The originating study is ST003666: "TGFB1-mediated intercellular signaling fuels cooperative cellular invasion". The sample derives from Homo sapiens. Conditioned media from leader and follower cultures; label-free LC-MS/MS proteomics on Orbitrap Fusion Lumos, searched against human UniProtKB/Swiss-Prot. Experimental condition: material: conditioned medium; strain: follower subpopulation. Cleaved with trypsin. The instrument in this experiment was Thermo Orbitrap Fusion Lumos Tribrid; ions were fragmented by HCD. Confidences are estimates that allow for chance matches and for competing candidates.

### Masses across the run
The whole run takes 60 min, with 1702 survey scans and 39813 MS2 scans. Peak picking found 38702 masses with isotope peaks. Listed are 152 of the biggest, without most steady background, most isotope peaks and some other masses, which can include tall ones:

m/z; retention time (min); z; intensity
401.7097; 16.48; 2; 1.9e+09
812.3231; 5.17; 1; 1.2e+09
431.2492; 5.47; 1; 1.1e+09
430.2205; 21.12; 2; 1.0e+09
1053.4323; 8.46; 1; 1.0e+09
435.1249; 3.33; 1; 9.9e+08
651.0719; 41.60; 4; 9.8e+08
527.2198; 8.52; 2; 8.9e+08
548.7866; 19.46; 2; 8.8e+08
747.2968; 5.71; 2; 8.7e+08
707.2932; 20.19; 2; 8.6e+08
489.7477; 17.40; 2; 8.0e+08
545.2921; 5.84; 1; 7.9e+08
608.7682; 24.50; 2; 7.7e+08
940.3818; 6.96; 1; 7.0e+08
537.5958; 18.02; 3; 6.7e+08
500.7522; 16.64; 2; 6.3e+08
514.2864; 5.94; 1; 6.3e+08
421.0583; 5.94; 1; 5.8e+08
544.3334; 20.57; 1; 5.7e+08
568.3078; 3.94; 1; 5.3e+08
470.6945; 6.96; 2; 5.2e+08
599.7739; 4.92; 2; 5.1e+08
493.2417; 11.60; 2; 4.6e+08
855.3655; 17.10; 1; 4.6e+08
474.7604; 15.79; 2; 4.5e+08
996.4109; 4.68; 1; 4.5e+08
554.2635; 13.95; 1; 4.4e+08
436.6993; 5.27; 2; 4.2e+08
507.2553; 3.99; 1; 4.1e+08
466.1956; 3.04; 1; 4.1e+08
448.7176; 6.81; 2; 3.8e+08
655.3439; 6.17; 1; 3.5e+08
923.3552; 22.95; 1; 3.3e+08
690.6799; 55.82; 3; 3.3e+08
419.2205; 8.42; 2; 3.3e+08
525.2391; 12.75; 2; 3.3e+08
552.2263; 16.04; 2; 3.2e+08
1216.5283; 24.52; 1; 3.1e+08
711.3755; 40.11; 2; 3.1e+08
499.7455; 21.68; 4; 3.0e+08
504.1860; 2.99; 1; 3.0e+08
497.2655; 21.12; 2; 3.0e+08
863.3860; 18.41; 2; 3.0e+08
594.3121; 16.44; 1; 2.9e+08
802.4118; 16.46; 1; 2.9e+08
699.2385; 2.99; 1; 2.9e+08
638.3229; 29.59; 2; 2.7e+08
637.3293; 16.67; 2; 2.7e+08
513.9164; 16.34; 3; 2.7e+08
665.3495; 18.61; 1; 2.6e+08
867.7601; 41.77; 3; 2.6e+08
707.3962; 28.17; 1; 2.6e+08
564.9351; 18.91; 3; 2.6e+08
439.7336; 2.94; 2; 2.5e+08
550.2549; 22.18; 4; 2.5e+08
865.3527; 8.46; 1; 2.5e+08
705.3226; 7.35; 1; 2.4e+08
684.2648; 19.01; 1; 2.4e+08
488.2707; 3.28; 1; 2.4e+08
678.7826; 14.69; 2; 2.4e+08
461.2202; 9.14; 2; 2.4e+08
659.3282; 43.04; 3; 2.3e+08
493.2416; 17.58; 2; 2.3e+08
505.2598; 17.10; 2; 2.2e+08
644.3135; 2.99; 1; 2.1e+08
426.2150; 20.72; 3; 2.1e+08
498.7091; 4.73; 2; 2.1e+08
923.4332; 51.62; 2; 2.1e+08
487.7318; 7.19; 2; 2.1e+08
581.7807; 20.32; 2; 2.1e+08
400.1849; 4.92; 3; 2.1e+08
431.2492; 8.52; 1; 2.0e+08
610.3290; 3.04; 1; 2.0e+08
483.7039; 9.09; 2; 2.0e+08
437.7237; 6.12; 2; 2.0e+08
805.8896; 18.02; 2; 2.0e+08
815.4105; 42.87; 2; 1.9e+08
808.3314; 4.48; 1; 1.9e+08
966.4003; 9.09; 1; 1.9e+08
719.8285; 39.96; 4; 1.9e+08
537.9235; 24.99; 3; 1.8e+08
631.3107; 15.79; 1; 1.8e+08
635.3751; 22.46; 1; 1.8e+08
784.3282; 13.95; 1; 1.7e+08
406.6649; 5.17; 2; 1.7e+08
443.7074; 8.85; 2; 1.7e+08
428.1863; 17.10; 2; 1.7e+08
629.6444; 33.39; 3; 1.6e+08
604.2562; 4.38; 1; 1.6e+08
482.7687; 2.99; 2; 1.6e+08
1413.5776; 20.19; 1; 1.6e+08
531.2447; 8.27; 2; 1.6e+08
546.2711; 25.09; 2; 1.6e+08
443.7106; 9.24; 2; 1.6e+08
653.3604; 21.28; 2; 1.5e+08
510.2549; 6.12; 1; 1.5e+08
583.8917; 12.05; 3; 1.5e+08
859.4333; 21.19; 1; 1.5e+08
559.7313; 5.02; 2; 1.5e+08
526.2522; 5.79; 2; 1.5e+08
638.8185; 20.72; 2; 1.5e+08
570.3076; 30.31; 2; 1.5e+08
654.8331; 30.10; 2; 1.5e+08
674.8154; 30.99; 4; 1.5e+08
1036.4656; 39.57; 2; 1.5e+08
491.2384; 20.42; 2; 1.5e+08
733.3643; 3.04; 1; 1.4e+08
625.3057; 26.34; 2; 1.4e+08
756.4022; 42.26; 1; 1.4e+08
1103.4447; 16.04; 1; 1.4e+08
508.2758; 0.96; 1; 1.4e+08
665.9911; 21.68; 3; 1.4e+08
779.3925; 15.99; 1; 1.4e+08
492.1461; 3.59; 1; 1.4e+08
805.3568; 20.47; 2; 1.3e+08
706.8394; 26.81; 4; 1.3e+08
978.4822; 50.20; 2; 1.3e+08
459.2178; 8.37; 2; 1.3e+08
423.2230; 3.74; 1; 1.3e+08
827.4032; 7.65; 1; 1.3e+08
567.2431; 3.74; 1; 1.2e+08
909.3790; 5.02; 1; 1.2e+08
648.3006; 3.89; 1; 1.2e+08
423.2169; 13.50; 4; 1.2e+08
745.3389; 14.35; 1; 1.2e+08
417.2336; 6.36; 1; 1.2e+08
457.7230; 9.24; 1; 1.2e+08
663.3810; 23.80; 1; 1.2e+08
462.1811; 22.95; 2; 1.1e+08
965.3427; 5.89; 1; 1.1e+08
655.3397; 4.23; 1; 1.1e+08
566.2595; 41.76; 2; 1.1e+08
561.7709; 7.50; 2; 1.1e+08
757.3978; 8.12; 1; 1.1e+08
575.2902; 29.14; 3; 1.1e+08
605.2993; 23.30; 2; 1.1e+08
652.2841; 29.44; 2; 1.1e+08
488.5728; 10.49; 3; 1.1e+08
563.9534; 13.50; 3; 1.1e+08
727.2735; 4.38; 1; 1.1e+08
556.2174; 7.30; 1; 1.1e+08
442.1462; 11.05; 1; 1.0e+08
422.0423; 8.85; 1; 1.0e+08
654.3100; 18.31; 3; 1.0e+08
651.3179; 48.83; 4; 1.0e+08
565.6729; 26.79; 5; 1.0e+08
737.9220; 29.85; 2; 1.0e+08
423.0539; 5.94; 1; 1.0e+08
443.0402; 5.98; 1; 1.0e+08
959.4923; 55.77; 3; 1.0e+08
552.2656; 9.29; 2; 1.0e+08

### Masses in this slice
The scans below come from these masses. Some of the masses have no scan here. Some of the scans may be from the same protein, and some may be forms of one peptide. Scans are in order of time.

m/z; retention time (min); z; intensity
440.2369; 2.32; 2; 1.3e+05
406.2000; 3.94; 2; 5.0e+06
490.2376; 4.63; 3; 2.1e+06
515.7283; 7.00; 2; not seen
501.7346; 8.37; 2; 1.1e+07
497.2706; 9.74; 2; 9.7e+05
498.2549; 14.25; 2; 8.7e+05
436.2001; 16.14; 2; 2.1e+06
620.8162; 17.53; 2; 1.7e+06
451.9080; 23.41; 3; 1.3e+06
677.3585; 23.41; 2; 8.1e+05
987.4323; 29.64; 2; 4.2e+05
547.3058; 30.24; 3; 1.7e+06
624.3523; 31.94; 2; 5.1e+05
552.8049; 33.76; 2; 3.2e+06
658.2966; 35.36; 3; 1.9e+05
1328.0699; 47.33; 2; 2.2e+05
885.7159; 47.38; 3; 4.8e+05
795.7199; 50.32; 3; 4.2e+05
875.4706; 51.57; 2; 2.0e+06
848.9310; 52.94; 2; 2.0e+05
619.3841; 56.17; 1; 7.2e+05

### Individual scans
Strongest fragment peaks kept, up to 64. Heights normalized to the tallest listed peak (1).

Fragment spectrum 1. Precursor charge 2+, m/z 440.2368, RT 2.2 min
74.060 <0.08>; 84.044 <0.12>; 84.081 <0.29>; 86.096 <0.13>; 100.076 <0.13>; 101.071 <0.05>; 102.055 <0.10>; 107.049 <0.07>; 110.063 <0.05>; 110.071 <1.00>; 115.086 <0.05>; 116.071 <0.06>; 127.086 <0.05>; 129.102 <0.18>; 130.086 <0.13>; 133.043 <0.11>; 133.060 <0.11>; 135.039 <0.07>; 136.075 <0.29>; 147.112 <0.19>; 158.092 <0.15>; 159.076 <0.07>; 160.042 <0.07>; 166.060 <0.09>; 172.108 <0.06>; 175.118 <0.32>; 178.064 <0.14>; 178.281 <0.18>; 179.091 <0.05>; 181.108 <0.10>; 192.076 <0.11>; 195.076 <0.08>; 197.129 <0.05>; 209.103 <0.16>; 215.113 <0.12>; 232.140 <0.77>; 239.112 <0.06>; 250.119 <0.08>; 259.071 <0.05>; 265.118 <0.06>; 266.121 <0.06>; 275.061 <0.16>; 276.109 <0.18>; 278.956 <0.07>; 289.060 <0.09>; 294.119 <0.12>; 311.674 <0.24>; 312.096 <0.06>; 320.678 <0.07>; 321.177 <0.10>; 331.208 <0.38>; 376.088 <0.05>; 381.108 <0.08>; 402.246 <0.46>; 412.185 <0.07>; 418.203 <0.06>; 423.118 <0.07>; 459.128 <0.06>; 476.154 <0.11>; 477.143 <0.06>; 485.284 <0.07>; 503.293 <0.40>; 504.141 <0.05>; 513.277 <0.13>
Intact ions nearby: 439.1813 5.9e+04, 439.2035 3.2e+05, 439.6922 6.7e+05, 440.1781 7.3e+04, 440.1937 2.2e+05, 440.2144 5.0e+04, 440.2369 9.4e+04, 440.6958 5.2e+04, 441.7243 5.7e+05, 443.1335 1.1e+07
Assigned peaks: y1+ +R 175.118; y2+ +G 232.140; y3+ +V 331.208; y4+ +A 402.246; b2+ +TY 265.118; y1-NH3+ 158.092; y2-NH3+ 215.113; a1+ 74.060; Y immonium 136.075
Candidates, best first:
- TYNVAVGR	98%

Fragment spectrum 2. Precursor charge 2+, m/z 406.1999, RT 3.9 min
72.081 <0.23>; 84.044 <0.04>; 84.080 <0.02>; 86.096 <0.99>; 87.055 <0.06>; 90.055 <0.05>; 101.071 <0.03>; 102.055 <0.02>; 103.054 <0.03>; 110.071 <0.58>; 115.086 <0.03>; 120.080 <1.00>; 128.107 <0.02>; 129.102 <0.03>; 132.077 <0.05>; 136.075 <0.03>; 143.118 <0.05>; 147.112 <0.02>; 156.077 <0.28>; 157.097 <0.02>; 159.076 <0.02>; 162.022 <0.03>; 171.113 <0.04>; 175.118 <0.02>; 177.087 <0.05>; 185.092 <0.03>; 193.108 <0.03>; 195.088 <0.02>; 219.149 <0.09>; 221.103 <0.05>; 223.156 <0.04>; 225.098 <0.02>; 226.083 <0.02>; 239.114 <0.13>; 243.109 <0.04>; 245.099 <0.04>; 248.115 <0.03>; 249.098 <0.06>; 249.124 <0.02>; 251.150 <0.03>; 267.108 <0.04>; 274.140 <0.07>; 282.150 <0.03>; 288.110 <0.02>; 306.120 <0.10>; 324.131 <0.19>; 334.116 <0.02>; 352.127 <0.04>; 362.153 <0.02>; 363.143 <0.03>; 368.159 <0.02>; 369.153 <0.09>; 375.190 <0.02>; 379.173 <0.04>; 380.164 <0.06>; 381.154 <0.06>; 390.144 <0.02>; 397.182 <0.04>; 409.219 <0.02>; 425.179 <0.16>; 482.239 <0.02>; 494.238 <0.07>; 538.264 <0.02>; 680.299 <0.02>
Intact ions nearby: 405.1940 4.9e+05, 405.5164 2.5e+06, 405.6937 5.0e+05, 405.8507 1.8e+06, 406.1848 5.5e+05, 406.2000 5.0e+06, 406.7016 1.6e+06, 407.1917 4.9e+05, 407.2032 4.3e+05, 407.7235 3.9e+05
Assigned peaks: y1+ +A 90.055; y2+ +S 177.087; y3+ +P 274.140; y4+ +T 375.190; b2+ +IG 171.113; b5+ +EHT 538.264; y2-H2O+ 159.076; y5-H2O+ 494.238; y7-H2O+ 680.299; a2+ 143.118; internal-GEH-H2O 306.120; internal-GEH 324.131; internal-EHT 368.159; internal-GEHT 425.179; E-H2O immonium 84.044; L/I immonium 86.096; E immonium 102.055; H immonium 110.071
Candidates, best first:
- IGEHTPSA	70%

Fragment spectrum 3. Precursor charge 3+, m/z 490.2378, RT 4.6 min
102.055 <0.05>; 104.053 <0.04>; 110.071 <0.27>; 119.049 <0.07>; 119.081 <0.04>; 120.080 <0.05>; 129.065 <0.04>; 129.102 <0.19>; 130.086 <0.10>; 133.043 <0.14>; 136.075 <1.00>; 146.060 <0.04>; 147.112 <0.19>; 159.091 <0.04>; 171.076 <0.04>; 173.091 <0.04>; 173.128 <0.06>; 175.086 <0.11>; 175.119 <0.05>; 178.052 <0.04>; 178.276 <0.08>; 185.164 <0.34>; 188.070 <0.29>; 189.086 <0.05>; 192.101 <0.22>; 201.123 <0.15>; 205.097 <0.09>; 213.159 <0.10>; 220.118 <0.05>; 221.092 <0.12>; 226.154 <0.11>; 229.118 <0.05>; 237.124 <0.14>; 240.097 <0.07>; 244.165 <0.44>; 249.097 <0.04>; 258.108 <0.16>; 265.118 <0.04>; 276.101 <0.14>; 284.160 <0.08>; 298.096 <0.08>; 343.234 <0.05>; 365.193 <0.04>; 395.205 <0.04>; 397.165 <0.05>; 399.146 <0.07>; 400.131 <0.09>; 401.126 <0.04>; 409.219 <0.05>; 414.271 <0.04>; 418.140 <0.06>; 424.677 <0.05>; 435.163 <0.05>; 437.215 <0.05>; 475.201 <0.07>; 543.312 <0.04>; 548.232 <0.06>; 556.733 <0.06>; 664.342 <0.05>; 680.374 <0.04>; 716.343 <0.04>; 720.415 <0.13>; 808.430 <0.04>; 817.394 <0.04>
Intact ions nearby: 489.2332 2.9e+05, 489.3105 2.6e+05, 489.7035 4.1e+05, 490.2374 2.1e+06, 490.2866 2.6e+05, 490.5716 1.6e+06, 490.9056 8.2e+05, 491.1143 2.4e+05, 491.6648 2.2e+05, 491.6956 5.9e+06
Assigned peaks: y1+ +K 147.112; y2+ +P 244.165; y4+ +GL 414.271; y5+ +E 543.312; y6+ +H 680.374; y7+ +Q 808.430; b2+ +YT 265.118; b9++ 556.733; y1-H2O+ 129.102; y1-NH3+ 130.086; y2-H2O+ 226.154; a2+ 237.124; internal-HVQ 365.193; internal-C(+57.02)HV 397.165; internal-TC(+57.02)H 399.146; internal-HEGL 437.215; E immonium 102.055; H immonium 110.071; C(cam) immonium 133.043; Y immonium 136.075
Candidates, best first:
- YTC(+57.02)HVQHEGLPK	99%

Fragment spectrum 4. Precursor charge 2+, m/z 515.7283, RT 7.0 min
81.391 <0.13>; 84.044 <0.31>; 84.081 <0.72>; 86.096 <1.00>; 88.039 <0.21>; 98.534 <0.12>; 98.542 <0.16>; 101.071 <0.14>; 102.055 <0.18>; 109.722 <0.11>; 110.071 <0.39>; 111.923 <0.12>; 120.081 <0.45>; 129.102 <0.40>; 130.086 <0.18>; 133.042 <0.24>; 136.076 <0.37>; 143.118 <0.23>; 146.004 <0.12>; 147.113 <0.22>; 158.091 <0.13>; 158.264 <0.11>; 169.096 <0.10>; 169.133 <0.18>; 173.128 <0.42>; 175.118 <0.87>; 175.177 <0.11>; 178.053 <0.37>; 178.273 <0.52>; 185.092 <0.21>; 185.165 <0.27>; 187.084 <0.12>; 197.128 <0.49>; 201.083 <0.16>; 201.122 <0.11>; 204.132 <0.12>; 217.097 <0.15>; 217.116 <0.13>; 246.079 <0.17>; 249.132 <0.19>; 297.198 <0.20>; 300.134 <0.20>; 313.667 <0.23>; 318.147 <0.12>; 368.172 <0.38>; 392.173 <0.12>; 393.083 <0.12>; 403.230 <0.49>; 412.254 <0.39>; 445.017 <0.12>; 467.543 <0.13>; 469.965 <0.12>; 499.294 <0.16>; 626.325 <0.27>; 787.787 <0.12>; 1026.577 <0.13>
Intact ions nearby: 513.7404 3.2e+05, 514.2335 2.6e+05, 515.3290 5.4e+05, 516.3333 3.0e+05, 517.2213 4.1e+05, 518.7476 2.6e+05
Assigned peaks: none made
Candidates, best first: not identified

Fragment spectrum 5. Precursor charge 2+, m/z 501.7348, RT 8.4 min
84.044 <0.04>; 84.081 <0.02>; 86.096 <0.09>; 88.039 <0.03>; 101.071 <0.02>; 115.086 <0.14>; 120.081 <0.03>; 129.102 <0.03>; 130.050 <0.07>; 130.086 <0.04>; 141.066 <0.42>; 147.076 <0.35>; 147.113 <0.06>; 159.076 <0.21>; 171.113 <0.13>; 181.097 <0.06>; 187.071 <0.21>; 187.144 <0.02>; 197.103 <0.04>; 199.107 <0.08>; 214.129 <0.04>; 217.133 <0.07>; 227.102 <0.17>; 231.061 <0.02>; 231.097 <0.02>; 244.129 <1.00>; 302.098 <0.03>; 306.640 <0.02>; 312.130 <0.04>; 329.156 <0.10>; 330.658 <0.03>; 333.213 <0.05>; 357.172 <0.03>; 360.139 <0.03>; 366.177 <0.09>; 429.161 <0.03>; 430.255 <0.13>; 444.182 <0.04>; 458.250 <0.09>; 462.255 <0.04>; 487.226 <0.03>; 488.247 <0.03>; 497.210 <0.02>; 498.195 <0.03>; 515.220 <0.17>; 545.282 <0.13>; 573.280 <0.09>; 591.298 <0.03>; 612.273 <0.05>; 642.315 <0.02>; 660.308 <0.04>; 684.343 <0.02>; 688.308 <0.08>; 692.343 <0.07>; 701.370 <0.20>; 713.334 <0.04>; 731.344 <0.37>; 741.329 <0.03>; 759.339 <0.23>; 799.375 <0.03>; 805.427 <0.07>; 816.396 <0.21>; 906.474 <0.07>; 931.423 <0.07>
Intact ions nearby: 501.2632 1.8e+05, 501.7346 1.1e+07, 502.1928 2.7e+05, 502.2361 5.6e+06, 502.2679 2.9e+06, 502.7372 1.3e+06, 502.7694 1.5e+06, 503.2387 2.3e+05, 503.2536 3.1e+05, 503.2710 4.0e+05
Assigned peaks: y1+ +Q 147.076; y2+ +P 244.129; y4+ +PF 488.247; y6+ +GR 701.370; y7+ +D 816.396; y8+ +D 931.423; b2+ +AD 187.071; b3+ +D 302.098; b5+ +GR 515.220; b6+ +P 612.273; b6++ 306.640; b7+ +F 759.339; y1-NH3+ 130.050; y2-NH3+ 227.102; y6-NH3+ 684.343; y7-NH3+ 799.375; b5-H2O+ 497.210; b5-NH3+ 498.195; b7-H2O+ 741.329; a2+ 159.076; a5+ 487.226; a7+ 731.344; internal-GR 214.129; internal-DD 231.061; internal-DGR 329.156; internal-DDGR 444.182; internal-GRPF 458.250; Q-NH3 immonium 84.044; D immonium 88.039; Q immonium 101.071; F immonium 120.081
Candidates, best first:
- ADDGRPFPQ	99%

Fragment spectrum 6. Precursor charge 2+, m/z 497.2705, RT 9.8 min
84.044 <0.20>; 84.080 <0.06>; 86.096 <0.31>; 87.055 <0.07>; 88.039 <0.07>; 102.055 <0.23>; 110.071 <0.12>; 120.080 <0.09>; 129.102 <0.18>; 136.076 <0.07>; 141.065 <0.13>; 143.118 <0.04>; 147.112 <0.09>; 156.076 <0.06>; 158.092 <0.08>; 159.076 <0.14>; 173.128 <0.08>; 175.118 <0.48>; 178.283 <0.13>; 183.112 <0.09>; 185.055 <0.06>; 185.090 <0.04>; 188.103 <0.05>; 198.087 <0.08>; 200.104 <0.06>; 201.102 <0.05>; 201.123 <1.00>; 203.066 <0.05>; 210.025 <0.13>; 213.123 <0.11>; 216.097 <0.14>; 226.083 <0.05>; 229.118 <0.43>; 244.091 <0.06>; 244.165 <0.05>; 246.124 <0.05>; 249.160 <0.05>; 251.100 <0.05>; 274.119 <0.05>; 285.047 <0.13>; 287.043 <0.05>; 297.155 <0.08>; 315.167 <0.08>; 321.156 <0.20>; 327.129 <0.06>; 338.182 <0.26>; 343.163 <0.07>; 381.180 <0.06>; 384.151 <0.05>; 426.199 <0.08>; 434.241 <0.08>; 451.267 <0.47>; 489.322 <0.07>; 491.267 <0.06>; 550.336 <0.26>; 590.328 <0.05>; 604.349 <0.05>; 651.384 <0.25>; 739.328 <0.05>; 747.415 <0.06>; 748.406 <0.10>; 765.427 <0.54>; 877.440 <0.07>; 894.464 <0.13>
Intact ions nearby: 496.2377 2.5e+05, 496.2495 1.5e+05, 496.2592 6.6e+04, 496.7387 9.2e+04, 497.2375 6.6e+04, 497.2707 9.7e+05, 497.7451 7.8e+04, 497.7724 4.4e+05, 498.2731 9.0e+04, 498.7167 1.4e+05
Assigned peaks: y1+ +R 175.118; y2+ +Y 338.182; y3+ +I 451.267; y4+ +V 550.336; y5+ +T 651.384; y6+ +N 765.427; y7+ +E 894.464; b2+ +VE 229.118; b3+ +N 343.163; y1-NH3+ 158.092; y2-NH3+ 321.156; y3-NH3+ 434.241; y6-H2O+ 747.415; y6-NH3+ 748.406; y7-NH3+ 877.440; b4-H2O+ 426.199; a2+ 201.123; a3+ 315.167; internal-NT-CO 188.103; internal-NT-H2O 198.087; internal-NT 216.097; internal-EN-H2O 226.083; internal-EN 244.091; E-H2O immonium 84.044; L/I immonium 86.096; N immonium 87.055; E immonium 102.055; Y immonium 136.076
Candidates, best first:
- VENTVIYR	99%

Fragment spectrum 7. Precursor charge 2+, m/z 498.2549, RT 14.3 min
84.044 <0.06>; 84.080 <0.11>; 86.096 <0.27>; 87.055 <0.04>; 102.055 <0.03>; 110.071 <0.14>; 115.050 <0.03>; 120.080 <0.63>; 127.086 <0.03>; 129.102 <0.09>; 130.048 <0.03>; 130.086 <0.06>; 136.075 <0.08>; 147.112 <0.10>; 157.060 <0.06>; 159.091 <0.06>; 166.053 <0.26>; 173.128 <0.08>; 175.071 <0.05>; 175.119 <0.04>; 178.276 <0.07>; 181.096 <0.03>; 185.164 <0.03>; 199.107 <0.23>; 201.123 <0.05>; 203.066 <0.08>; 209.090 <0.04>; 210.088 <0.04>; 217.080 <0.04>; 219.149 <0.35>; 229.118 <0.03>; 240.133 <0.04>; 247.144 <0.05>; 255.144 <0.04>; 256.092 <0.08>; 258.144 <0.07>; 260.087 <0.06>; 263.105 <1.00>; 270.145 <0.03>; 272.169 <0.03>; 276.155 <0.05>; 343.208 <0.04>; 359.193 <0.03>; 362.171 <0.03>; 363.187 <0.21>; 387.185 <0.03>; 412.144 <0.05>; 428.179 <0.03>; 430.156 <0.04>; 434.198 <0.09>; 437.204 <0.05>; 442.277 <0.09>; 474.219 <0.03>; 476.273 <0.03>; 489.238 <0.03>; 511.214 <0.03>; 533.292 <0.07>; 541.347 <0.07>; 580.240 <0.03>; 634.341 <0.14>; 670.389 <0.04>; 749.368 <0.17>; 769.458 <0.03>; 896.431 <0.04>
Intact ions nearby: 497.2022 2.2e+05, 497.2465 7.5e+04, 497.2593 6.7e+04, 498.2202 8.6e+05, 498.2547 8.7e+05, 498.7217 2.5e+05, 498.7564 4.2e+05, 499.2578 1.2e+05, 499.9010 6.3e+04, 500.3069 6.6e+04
Assigned peaks: y1+ +K 147.112; y2+ +E 276.155; y3+ +S 363.187; y4+ +L 476.273; y5+ +G 533.292; y6+ +T 634.341; y7+ +D 749.368; y8+ +F 896.431; b2+ +VF 247.144; b3+ +D 362.171; y1-H2O+ 129.102; y1-NH3+ 130.086; y2-H2O+ 258.144; a2+ 219.149; internal-TGLS 359.193; internal-DTGL 387.185; E-H2O immonium 84.044; K-NH3 immonium 84.080; L/I immonium 86.096; E immonium 102.055; F immonium 120.080
Candidates, best first:
- VFDTGLSEK	99%

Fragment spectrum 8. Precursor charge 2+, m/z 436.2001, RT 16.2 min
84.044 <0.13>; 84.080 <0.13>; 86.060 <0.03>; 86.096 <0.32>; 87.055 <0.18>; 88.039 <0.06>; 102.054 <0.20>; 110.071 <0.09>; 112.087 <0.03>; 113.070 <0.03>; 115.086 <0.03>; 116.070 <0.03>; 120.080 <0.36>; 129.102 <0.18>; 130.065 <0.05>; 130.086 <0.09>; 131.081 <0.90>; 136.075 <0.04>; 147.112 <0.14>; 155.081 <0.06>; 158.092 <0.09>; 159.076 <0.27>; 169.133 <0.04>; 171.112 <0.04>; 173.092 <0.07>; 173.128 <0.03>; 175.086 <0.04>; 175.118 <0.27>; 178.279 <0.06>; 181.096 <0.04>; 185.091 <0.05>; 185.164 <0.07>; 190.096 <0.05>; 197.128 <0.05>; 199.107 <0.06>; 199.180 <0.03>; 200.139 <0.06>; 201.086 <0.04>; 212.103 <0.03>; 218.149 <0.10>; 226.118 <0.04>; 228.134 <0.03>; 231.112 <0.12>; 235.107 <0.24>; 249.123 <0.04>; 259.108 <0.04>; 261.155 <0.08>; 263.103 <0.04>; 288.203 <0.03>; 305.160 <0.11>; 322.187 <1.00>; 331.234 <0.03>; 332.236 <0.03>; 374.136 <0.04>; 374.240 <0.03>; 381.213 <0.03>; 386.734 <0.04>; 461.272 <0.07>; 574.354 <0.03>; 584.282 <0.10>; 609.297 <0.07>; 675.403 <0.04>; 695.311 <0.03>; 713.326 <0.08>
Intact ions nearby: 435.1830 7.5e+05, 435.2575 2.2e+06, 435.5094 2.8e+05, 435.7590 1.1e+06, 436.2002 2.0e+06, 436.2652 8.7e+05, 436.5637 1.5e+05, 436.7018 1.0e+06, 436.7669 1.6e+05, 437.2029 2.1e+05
Assigned peaks: y1+ +R 175.118; y2+ +F 322.187; y4+ +FD 584.282; y5+ +E 713.326; b2+ +SA 159.076; y1-NH3+ 158.092; y2-NH3+ 305.160; y5-H2O+ 695.311; a2+ 131.081; internal-AE-CO 173.092; internal-AE 201.086; internal-FD-CO 235.107; internal-FD 263.103; E-H2O immonium 84.044; D immonium 88.039; E immonium 102.054; R-NH3 immonium 112.087; F immonium 120.080
Candidates, best first:
- SAEFDFR	90%

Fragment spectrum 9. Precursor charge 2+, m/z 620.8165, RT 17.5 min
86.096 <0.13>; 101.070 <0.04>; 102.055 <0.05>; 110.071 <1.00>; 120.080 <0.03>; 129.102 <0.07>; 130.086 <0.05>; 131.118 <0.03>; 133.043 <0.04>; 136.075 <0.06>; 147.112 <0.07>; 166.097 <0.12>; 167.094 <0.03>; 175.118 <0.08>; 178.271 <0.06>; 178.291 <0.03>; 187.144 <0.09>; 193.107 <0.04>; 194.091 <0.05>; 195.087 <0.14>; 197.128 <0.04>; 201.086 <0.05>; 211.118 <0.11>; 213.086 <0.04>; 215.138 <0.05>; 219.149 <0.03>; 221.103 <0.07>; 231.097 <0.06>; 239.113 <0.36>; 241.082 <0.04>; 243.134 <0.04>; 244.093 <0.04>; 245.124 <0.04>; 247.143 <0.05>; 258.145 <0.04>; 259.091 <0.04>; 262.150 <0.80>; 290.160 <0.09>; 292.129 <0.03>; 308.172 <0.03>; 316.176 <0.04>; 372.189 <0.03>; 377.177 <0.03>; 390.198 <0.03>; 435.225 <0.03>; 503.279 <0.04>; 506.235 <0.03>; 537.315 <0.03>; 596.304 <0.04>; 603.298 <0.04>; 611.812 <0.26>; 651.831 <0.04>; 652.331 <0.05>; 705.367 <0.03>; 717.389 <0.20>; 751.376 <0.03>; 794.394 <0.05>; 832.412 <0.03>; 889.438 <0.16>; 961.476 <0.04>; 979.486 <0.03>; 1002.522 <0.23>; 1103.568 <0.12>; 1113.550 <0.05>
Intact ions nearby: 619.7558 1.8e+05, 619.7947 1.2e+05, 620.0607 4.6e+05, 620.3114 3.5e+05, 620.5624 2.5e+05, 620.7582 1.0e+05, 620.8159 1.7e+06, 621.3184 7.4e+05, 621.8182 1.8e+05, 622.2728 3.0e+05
Assigned peaks: y1+ +R 175.118; y2+ +S 262.150; y3+ +D 377.177; y6+ +NLL 717.389; y7+ +D 832.412; y8+ +G 889.438; y9+ +L 1002.522; y10+ +T 1103.568; b2+ +HT 239.113; b7+ 751.376; b9+ +LD 979.486; y2-NH3+ 245.124; b2-H2O+ 221.103; b5-H2O+ 506.235; b9-H2O+ 961.476; a2+ 211.118; precursor-H2O++ 611.812; internal-TL-CO 187.144; internal-TL-H2O 197.128; internal-TL 215.138; L/I immonium 86.096; H immonium 110.071
Candidates, best first:
- HTLGDNLLDSR	99%

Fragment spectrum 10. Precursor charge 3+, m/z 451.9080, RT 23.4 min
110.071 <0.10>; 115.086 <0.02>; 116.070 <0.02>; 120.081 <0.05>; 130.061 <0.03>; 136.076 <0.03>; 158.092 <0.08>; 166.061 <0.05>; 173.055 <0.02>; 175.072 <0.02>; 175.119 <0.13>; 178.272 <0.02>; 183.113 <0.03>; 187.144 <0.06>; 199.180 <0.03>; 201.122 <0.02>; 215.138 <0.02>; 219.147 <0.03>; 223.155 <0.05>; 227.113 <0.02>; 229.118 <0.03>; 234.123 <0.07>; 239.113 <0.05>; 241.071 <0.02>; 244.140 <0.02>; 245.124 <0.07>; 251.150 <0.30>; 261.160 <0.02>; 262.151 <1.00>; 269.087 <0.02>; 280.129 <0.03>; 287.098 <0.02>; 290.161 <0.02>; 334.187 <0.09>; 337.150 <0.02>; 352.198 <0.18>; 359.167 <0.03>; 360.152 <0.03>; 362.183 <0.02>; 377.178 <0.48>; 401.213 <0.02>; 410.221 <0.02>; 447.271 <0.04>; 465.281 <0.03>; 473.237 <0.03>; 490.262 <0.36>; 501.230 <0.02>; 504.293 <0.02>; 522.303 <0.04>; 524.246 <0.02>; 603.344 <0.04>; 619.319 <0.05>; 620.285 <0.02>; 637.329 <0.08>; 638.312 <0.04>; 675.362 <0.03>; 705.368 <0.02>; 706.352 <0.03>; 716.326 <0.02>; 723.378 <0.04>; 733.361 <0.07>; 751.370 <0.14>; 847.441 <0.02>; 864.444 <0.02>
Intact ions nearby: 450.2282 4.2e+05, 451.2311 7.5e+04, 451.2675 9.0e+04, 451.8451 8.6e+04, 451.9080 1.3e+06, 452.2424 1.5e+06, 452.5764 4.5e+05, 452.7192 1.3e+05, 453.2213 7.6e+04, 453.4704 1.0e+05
Relative to scan 9, this peptide measures about 113.08 Da heavier. Shared peaks include that scan's y1+, y2+ and y3+. Moved by the same mass: that scan's b2+ to 352.198 (b3+ here).
Assigned peaks: y1+ +R 175.119; y2+ +S 262.151; y3+ +D 377.178; y4+ +L 490.262; y5+ +L 603.344; b2+ +LH 251.150; b3+ +T 352.198; b4+ +L 465.281; b5+ +G 522.303; b6+ +D 637.329; b7+ +N 751.370; y1-NH3+ 158.092; y2-H2O+ 244.140; y2-NH3+ 245.124; y3-H2O+ 359.167; y3-NH3+ 360.152; y4-NH3+ 473.237; b3-H2O+ 334.187; b4-H2O+ 447.271; b5-H2O+ 504.293; b6-H2O+ 619.319; b7-H2O+ 733.361; a2+ 223.155; a7+ 723.378; internal-GD 173.055; internal-TL-CO 187.144; internal-LD-CO 201.122; internal-TL 215.138; internal-LD 229.118; internal-HT 239.113; internal-GDN 287.098; H immonium 110.071
Candidates, best first:
- LHTLGDNLLDSR	99%

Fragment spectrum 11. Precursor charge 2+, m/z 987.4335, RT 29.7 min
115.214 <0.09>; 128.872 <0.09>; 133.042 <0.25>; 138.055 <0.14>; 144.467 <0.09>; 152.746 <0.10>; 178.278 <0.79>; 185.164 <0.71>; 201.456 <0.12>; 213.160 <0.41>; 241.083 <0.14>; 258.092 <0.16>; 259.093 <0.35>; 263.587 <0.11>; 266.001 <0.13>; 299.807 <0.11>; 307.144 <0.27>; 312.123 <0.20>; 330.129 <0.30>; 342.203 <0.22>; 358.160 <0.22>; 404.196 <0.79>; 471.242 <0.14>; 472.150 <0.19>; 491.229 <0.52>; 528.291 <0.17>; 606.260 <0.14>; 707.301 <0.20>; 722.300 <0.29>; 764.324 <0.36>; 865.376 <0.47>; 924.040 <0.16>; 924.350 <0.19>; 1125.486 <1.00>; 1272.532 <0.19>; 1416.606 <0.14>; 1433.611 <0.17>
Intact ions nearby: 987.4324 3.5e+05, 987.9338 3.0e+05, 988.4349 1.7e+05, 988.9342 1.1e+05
Assigned peaks: y2+ +C(+57.02)K 307.144; y3+ +P 404.196; y4+ +S 491.229; y5+ +D 606.260; y6+ +T 707.301; y7+ +G 764.324; y8+ +T 865.376; y10+ +PY 1125.486; b2+ +LV 213.160; b3+ +E 342.203; b4+ +E 471.242; a2+ 185.164; internal-EE-H2O 241.083; internal-PC(+57.02) 258.092; internal-EE 259.093; internal-EEA 330.129; internal-VEE 358.160; C(cam) immonium 133.042
Candidates, best first:
- LVEEAC(+57.02)FPYTGTDSPC(+57.02)K	99%

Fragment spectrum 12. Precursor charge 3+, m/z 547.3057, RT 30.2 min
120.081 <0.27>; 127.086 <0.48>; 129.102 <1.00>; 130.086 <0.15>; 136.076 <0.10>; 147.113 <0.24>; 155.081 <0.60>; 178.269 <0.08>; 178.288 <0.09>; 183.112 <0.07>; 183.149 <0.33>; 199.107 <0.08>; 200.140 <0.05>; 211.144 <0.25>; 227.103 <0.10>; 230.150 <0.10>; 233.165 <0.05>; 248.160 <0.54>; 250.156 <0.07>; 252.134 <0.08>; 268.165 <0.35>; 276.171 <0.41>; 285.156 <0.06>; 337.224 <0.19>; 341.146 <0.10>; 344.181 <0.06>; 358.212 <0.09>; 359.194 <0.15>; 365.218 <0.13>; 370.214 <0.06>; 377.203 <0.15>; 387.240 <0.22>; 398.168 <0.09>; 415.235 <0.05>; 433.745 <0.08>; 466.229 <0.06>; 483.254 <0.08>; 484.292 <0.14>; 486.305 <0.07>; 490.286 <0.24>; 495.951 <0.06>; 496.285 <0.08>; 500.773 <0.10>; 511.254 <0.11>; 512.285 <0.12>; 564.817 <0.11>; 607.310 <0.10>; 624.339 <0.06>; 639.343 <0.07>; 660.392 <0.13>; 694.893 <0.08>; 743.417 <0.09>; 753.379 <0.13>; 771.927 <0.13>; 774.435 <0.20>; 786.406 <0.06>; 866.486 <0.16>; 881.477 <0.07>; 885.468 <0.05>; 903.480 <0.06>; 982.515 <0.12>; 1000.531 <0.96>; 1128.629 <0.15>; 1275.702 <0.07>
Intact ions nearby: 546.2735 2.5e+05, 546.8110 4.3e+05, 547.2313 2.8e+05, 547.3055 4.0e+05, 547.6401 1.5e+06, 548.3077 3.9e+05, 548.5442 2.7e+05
Assigned peaks: y1+ +K 147.113; y2+ +T 248.160; y3+ +E 377.203; y4+ +L 490.286; y6+ +GL 660.392; y7+ +N 774.435; y8+ +E 903.480; y9+ +P 1000.531; y9++ 500.773; y10+ +K 1128.629; y10++ 564.817; y11+ +F 1275.702; y12++ +L 694.893; y13++ +P 743.417; y13+++ 495.951; y14++ +G 771.927; b2+ +PG 155.081; b3+ +P 252.134; b4+ +L 365.218; b5+ +F 512.285; b8+ +KPE 866.486; b8++ 433.745; y1-H2O+ 129.102; y1-NH3+ 130.086; y2-H2O+ 230.150; y3-H2O+ 359.194; y8-H2O+ 885.468; y9-H2O+ 982.515; a2+ 127.086; a4+ 337.224; a5+ 484.292; internal-PL-CO 183.149; internal-PE-CO 199.107; internal-PL 211.144; internal-PE 227.103; internal-GPL 268.165; internal-FK 276.171; internal-NGL 285.156; internal-PEN 341.146; internal-LET 344.181; internal-PLF 358.212; internal-PENG 398.168; internal-GPLF 415.235; internal-PLFK 486.305; internal-PENGL 511.254; internal-PENGLL 624.339; F immonium 120.081; y13+++ isotope 496.285
Candidates, best first:
- PGPLFKPENGLLETK	99%

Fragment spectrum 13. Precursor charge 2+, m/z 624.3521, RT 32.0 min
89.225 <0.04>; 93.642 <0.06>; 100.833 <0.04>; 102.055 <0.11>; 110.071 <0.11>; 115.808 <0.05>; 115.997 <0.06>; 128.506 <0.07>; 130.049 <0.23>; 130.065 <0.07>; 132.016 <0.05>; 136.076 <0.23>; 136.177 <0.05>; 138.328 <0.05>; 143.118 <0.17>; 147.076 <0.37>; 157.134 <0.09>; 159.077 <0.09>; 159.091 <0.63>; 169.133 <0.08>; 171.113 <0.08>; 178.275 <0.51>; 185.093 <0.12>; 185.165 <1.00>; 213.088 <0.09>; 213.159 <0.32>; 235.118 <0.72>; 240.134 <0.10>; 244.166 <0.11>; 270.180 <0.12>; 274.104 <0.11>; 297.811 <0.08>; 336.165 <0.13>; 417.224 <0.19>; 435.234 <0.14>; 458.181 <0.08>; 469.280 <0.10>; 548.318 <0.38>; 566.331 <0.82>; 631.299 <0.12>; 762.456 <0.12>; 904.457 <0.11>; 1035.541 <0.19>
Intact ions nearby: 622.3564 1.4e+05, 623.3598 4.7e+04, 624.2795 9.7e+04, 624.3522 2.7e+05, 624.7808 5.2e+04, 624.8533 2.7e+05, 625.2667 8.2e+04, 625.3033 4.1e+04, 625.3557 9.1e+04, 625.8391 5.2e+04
Assigned peaks: y4+ 469.280; y5+ +P 566.331; y7+ +PV 762.456; y10+ +GES 1035.541; b2+ +VL 213.159; b3+ +G 270.180; y5-H2O+ 548.318; a2+ 185.165; internal-GES 274.104; internal-PHT 336.165; internal-VPHT 435.234; E immonium 102.055; H immonium 110.071
Candidates, best first:
- VLGESPVPHTVL	75%

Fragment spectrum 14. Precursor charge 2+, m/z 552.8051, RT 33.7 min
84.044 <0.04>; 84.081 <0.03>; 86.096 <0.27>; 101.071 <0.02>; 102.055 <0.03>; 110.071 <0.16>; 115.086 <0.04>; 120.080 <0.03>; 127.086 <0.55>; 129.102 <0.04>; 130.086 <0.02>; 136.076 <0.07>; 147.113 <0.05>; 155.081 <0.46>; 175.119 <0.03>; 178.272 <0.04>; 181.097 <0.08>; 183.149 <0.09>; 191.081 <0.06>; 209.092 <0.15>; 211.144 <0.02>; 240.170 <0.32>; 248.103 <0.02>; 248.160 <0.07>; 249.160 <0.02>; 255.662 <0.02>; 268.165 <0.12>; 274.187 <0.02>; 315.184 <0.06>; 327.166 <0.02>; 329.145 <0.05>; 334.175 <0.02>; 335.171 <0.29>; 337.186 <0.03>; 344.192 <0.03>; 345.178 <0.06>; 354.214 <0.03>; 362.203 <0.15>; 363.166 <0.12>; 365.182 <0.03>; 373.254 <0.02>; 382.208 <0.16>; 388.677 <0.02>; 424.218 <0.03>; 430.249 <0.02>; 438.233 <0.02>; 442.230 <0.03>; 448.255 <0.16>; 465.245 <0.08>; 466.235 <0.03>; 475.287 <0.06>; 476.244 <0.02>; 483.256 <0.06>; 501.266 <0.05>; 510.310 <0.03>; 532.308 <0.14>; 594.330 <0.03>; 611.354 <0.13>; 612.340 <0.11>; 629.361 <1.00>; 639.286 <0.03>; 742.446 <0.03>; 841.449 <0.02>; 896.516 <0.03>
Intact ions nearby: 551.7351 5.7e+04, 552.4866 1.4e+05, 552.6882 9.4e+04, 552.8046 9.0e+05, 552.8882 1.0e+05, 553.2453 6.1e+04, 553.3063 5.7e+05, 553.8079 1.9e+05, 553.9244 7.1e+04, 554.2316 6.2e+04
Assigned peaks: none made
Candidates, best first: unknown

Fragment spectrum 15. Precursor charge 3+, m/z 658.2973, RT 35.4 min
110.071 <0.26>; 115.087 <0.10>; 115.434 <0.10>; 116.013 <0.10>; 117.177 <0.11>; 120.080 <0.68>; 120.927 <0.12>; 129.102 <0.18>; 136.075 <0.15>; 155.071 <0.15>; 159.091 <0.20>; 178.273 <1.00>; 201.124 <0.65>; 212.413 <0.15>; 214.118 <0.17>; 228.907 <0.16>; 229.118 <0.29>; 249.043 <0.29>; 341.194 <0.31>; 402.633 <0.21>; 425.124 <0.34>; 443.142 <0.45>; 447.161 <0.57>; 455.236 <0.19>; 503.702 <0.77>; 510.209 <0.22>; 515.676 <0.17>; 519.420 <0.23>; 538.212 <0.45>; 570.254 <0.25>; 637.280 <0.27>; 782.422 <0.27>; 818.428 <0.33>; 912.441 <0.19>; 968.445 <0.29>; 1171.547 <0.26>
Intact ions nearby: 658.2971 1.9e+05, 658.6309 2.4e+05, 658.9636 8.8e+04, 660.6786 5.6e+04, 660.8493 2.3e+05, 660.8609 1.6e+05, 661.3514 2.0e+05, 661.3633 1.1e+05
Assigned peaks: y3+ +HGK 341.194; y4+ +N 455.236; y5+ +D 570.254; y7+ +LV 782.422; y10+ +MEE 1171.547; b2+ +VE 229.118; y1-H2O+ 129.102; a2+ 201.124; H immonium 110.071
Candidates, best first:
- VEEDDTIMEELVDNHGK	90%

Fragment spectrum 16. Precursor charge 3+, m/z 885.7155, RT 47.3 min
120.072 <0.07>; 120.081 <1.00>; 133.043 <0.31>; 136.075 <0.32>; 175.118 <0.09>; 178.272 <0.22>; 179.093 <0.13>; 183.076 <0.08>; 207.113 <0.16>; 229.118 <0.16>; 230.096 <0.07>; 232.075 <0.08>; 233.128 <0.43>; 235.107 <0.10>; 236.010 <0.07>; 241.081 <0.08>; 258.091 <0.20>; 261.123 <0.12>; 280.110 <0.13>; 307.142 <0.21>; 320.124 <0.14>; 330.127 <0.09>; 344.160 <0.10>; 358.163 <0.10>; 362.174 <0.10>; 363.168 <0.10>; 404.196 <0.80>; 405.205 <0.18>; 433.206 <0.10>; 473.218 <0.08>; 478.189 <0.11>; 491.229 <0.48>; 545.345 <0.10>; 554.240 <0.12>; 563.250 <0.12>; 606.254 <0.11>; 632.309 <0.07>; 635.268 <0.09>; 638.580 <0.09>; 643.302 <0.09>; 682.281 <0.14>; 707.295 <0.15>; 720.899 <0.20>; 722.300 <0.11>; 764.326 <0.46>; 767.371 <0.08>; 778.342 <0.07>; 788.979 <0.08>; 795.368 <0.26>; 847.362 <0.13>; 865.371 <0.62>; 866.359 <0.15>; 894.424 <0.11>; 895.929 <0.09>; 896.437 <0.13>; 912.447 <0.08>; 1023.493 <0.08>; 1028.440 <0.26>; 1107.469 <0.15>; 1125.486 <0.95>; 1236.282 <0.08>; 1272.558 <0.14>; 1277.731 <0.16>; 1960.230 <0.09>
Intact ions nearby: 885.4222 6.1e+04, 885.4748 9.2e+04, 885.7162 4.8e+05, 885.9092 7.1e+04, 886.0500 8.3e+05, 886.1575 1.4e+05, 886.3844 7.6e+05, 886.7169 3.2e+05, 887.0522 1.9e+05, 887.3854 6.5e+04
Compared with scan 11, this peptide measures about 681.27 Da heavier. Recurring here: that scan's y2+, y3+, y4+, y5+, y6+, y7+, y8+ and y10+. Moved by the same mass: scan 11's b2+ to 894.424 (b8+ here), b3+ to 1023.493 (b9+ here).
Assigned peaks: y2+ +C(+57.02)K 307.142; y3+ +P 404.196; y4+ +S 491.229; y5+ +D 606.254; y6+ +T 707.295; y7+ +G 764.326; y8+ +T 865.371; y9+ +Y 1028.440; y10+ +P 1125.486; y10++ 563.250; y11+ +F 1272.558; b2+ +YA 235.107; b3+ +Q 363.168; b4+ +D 478.189; b6+ +FG 682.281; b7+ +L 795.368; b8+ +V 894.424; b9+ +E 1023.493; y4-H2O+ 473.218; y8-H2O+ 847.362; y10-H2O+ 1107.469; y10-H2O++ 554.240; b7-NH3+ 778.342; a2+ 207.113; a7+ 767.371; internal-VE 229.118; internal-PC(+57.02)-CO 230.096; internal-AC(+57.02) 232.075; internal-PY-CO 233.128; internal-PC(+57.02) 258.091; internal-PY 261.123; internal-DFG 320.124; internal-EEA 330.127; internal-PYT-H2O 344.160; internal-VEE 358.163; internal-PYT 362.174; internal-DFGL 433.206; internal-PYTGTD 635.268; F immonium 120.081; C(cam) immonium 133.043; Y immonium 136.075
Candidates, best first:
- YAQDFGLVEEAC(+57.02)FPYTGTDSPC(+57.02)K	99%

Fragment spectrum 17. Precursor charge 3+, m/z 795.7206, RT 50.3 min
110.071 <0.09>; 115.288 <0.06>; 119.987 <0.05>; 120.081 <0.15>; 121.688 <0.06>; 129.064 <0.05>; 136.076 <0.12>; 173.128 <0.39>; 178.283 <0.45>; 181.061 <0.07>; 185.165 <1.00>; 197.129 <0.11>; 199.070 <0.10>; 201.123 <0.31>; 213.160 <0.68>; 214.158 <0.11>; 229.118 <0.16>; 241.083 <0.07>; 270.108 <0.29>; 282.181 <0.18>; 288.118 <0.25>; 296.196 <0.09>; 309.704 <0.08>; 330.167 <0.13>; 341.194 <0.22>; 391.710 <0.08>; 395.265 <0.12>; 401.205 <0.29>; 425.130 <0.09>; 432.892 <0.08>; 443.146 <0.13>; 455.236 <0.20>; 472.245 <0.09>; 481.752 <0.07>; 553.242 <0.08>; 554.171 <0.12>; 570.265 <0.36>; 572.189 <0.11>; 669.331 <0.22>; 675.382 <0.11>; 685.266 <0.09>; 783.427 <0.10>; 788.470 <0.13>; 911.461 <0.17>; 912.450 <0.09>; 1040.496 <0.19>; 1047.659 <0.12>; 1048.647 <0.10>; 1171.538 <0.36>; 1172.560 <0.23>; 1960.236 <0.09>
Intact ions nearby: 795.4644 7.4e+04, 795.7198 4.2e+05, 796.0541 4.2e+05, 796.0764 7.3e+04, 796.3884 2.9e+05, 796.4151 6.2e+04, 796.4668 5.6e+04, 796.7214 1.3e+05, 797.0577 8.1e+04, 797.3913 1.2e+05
Against scan 15, the neutral mass is about 412.27 Da heavier. Recurring here: scan 15's y3+, y4+, y5+ and y10+.
Assigned peaks: y3+ +HGK 341.194; y4+ +N 455.236; y5+ +D 570.265; y6+ +V 669.331; y7++ +L 391.710; y8+ +E 911.461; y9+ +E 1040.496; y10+ +M 1171.538; b2+ +VL 213.160; y5-NH3+ 553.242; b4-H2O+ 395.265; a2+ 185.165; internal-VT-CO 173.128; internal-VT 201.123; internal-VE 229.118; internal-TVE 330.167; H immonium 110.071
Candidates, best first:
- VLVTVEEDDTIMEELVDNHGK	90%

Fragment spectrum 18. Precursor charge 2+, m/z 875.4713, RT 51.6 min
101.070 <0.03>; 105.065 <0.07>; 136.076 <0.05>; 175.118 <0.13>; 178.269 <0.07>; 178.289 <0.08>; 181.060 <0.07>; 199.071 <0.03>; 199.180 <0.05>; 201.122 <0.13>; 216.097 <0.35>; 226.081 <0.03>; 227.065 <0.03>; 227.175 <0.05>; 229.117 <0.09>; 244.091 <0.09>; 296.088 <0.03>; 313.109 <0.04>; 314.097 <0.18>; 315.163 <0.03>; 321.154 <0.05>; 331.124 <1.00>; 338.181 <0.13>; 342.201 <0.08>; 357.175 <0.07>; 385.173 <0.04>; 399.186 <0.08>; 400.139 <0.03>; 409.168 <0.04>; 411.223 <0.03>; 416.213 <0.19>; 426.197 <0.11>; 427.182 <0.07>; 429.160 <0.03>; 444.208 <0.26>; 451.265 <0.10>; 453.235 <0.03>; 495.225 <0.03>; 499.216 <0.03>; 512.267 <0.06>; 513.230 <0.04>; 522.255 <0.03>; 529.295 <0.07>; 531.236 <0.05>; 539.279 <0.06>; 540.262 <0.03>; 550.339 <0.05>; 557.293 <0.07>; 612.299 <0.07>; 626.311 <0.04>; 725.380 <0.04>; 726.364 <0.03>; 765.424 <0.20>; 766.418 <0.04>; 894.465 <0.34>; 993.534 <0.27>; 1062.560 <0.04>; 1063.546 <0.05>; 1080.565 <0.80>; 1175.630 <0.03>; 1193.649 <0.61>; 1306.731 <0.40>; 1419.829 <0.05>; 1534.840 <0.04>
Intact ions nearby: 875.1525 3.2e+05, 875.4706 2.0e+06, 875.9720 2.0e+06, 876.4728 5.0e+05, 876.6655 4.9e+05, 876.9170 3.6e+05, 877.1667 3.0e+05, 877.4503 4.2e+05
Compared with scan 6, this peptide measures about 756.40 Da heavier. The peaks in common include scan 6's y1+, y2+, y3+, y6+ and y7+. Shifted by that mass: scan 6's y4+ to 1306.731 (y11+ here).
Assigned peaks: y1+ +R 175.118; y2+ +Y 338.181; y3+ +I 451.265; y6+ +NTV 765.424; y7+ +E 894.465; y8+ +V 993.534; y9+ +S 1080.565; y10+ +L 1193.649; y11+ +L 1306.731; y12+ +I 1419.829; y13+ +D 1534.840; b2+ +SQ 216.097; b3+ +D 331.124; b4+ +I 444.208; b5+ +L 557.293; y2-NH3+ 321.154; y9-H2O+ 1062.560; y9-NH3+ 1063.546; y10-H2O+ 1175.630; b2-NH3+ 199.071; b3-NH3+ 314.097; b4-H2O+ 426.197; b4-NH3+ 427.182; b5-H2O+ 539.279; b5-NH3+ 540.262; a4+ 416.213; a5+ 529.295; internal-IL-CO 199.180; internal-LS 201.122; internal-IL 227.175; internal-DI 229.117; internal-QD 244.091; internal-NTV 315.163; internal-DIL 342.201; internal-QDI 357.175; Q immonium 101.070; Y immonium 136.076
Candidates, best first:
- SQDILLSVENTVIYR	99%

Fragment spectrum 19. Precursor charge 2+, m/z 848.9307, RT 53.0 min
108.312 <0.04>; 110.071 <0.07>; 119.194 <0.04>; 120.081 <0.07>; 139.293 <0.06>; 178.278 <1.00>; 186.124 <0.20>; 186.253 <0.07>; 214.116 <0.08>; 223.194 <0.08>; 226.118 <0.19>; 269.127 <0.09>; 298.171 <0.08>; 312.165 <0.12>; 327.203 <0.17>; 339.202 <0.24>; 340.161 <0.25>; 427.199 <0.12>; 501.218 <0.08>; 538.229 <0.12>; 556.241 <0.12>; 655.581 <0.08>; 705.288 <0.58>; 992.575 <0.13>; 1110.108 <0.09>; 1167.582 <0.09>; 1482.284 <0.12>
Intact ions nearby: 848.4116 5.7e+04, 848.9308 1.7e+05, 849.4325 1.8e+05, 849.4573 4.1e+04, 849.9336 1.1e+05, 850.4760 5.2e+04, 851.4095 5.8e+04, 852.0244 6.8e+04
Assigned peaks: y8+ 705.288; b2+ +NV 214.116; b3+ +L 327.203; b9+ 992.575; a2+ 186.124; internal-PGGG 269.127; internal-PQL 339.202; internal-PGGGA 340.161
Candidates, best first:
- NVLLDPQLVPGGGASEM	60%

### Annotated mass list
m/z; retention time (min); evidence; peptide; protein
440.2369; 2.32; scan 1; TYNVAVGR; PFN2
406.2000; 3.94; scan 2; IGEHTPSA (uncertain); ALDOA, if the peptide is right
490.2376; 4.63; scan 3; YTC(+57.02)HVQHEGLPK; HLA-B (or a close relative)
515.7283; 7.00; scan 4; unknown; -
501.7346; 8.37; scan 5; ADDGRPFPQ; ALDOA
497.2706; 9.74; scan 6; VENTVIYR; PROS1
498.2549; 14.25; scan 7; VFDTGLSEK; MBTPS1
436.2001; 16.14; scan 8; SAEFDFR; PROS1
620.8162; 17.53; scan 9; HTLGDNLLDSR; LAMB1
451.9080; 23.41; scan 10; LHTLGDNLLDSR; LAMB1
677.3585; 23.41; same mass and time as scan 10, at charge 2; LHTLGDNLLDSR; LAMB1
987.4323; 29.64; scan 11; LVEEAC(+57.02)FPYTGTDSPC(+57.02)K; CTSC
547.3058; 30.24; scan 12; PGPLFKPENGLLETK; PROS1
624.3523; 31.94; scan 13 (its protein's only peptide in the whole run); VLGESPVPHTVL (uncertain); AGRN, if the peptide is right (rests on one peptide)
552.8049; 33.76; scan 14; unknown; -
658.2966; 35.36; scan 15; VEEDDTIMEELVDNHGK; NANS
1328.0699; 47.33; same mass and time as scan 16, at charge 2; YAQDFGLVEEAC(+57.02)FPYTGTDSPC(+57.02)K; CTSC
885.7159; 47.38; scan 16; YAQDFGLVEEAC(+57.02)FPYTGTDSPC(+57.02)K; CTSC
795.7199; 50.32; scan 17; VLVTVEEDDTIMEELVDNHGK; NANS
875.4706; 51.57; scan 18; SQDILLSVENTVIYR; PROS1
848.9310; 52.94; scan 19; NVLLDPQLVPGGGASEM (uncertain); CCT3, if the peptide is right
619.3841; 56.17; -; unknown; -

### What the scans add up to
- Scans 6, 8, 12 and 18: 4 peptides of Vitamin K-dependent protein S (PROS1, P07225). These scans cover residues 324-330, 410-424 and 547-561 of its 676 residues.
- Scans 9 and 10: 2 peptides of Laminin subunit beta-1 (LAMB1, P07942). These scans cover residues 240-251 of its 1786 residues.
- Scans 11 and 16: 2 peptides of Dipeptidyl peptidase 1 (CTSC, P53634). These scans cover residues 310-332 of its 463 residues.
- Scans 15 and 17: 2 peptides of N-acetylneuraminate-9-phosphate synthase (NANS, Q9NR45). These scans cover residues 335-355 of its 359 residues.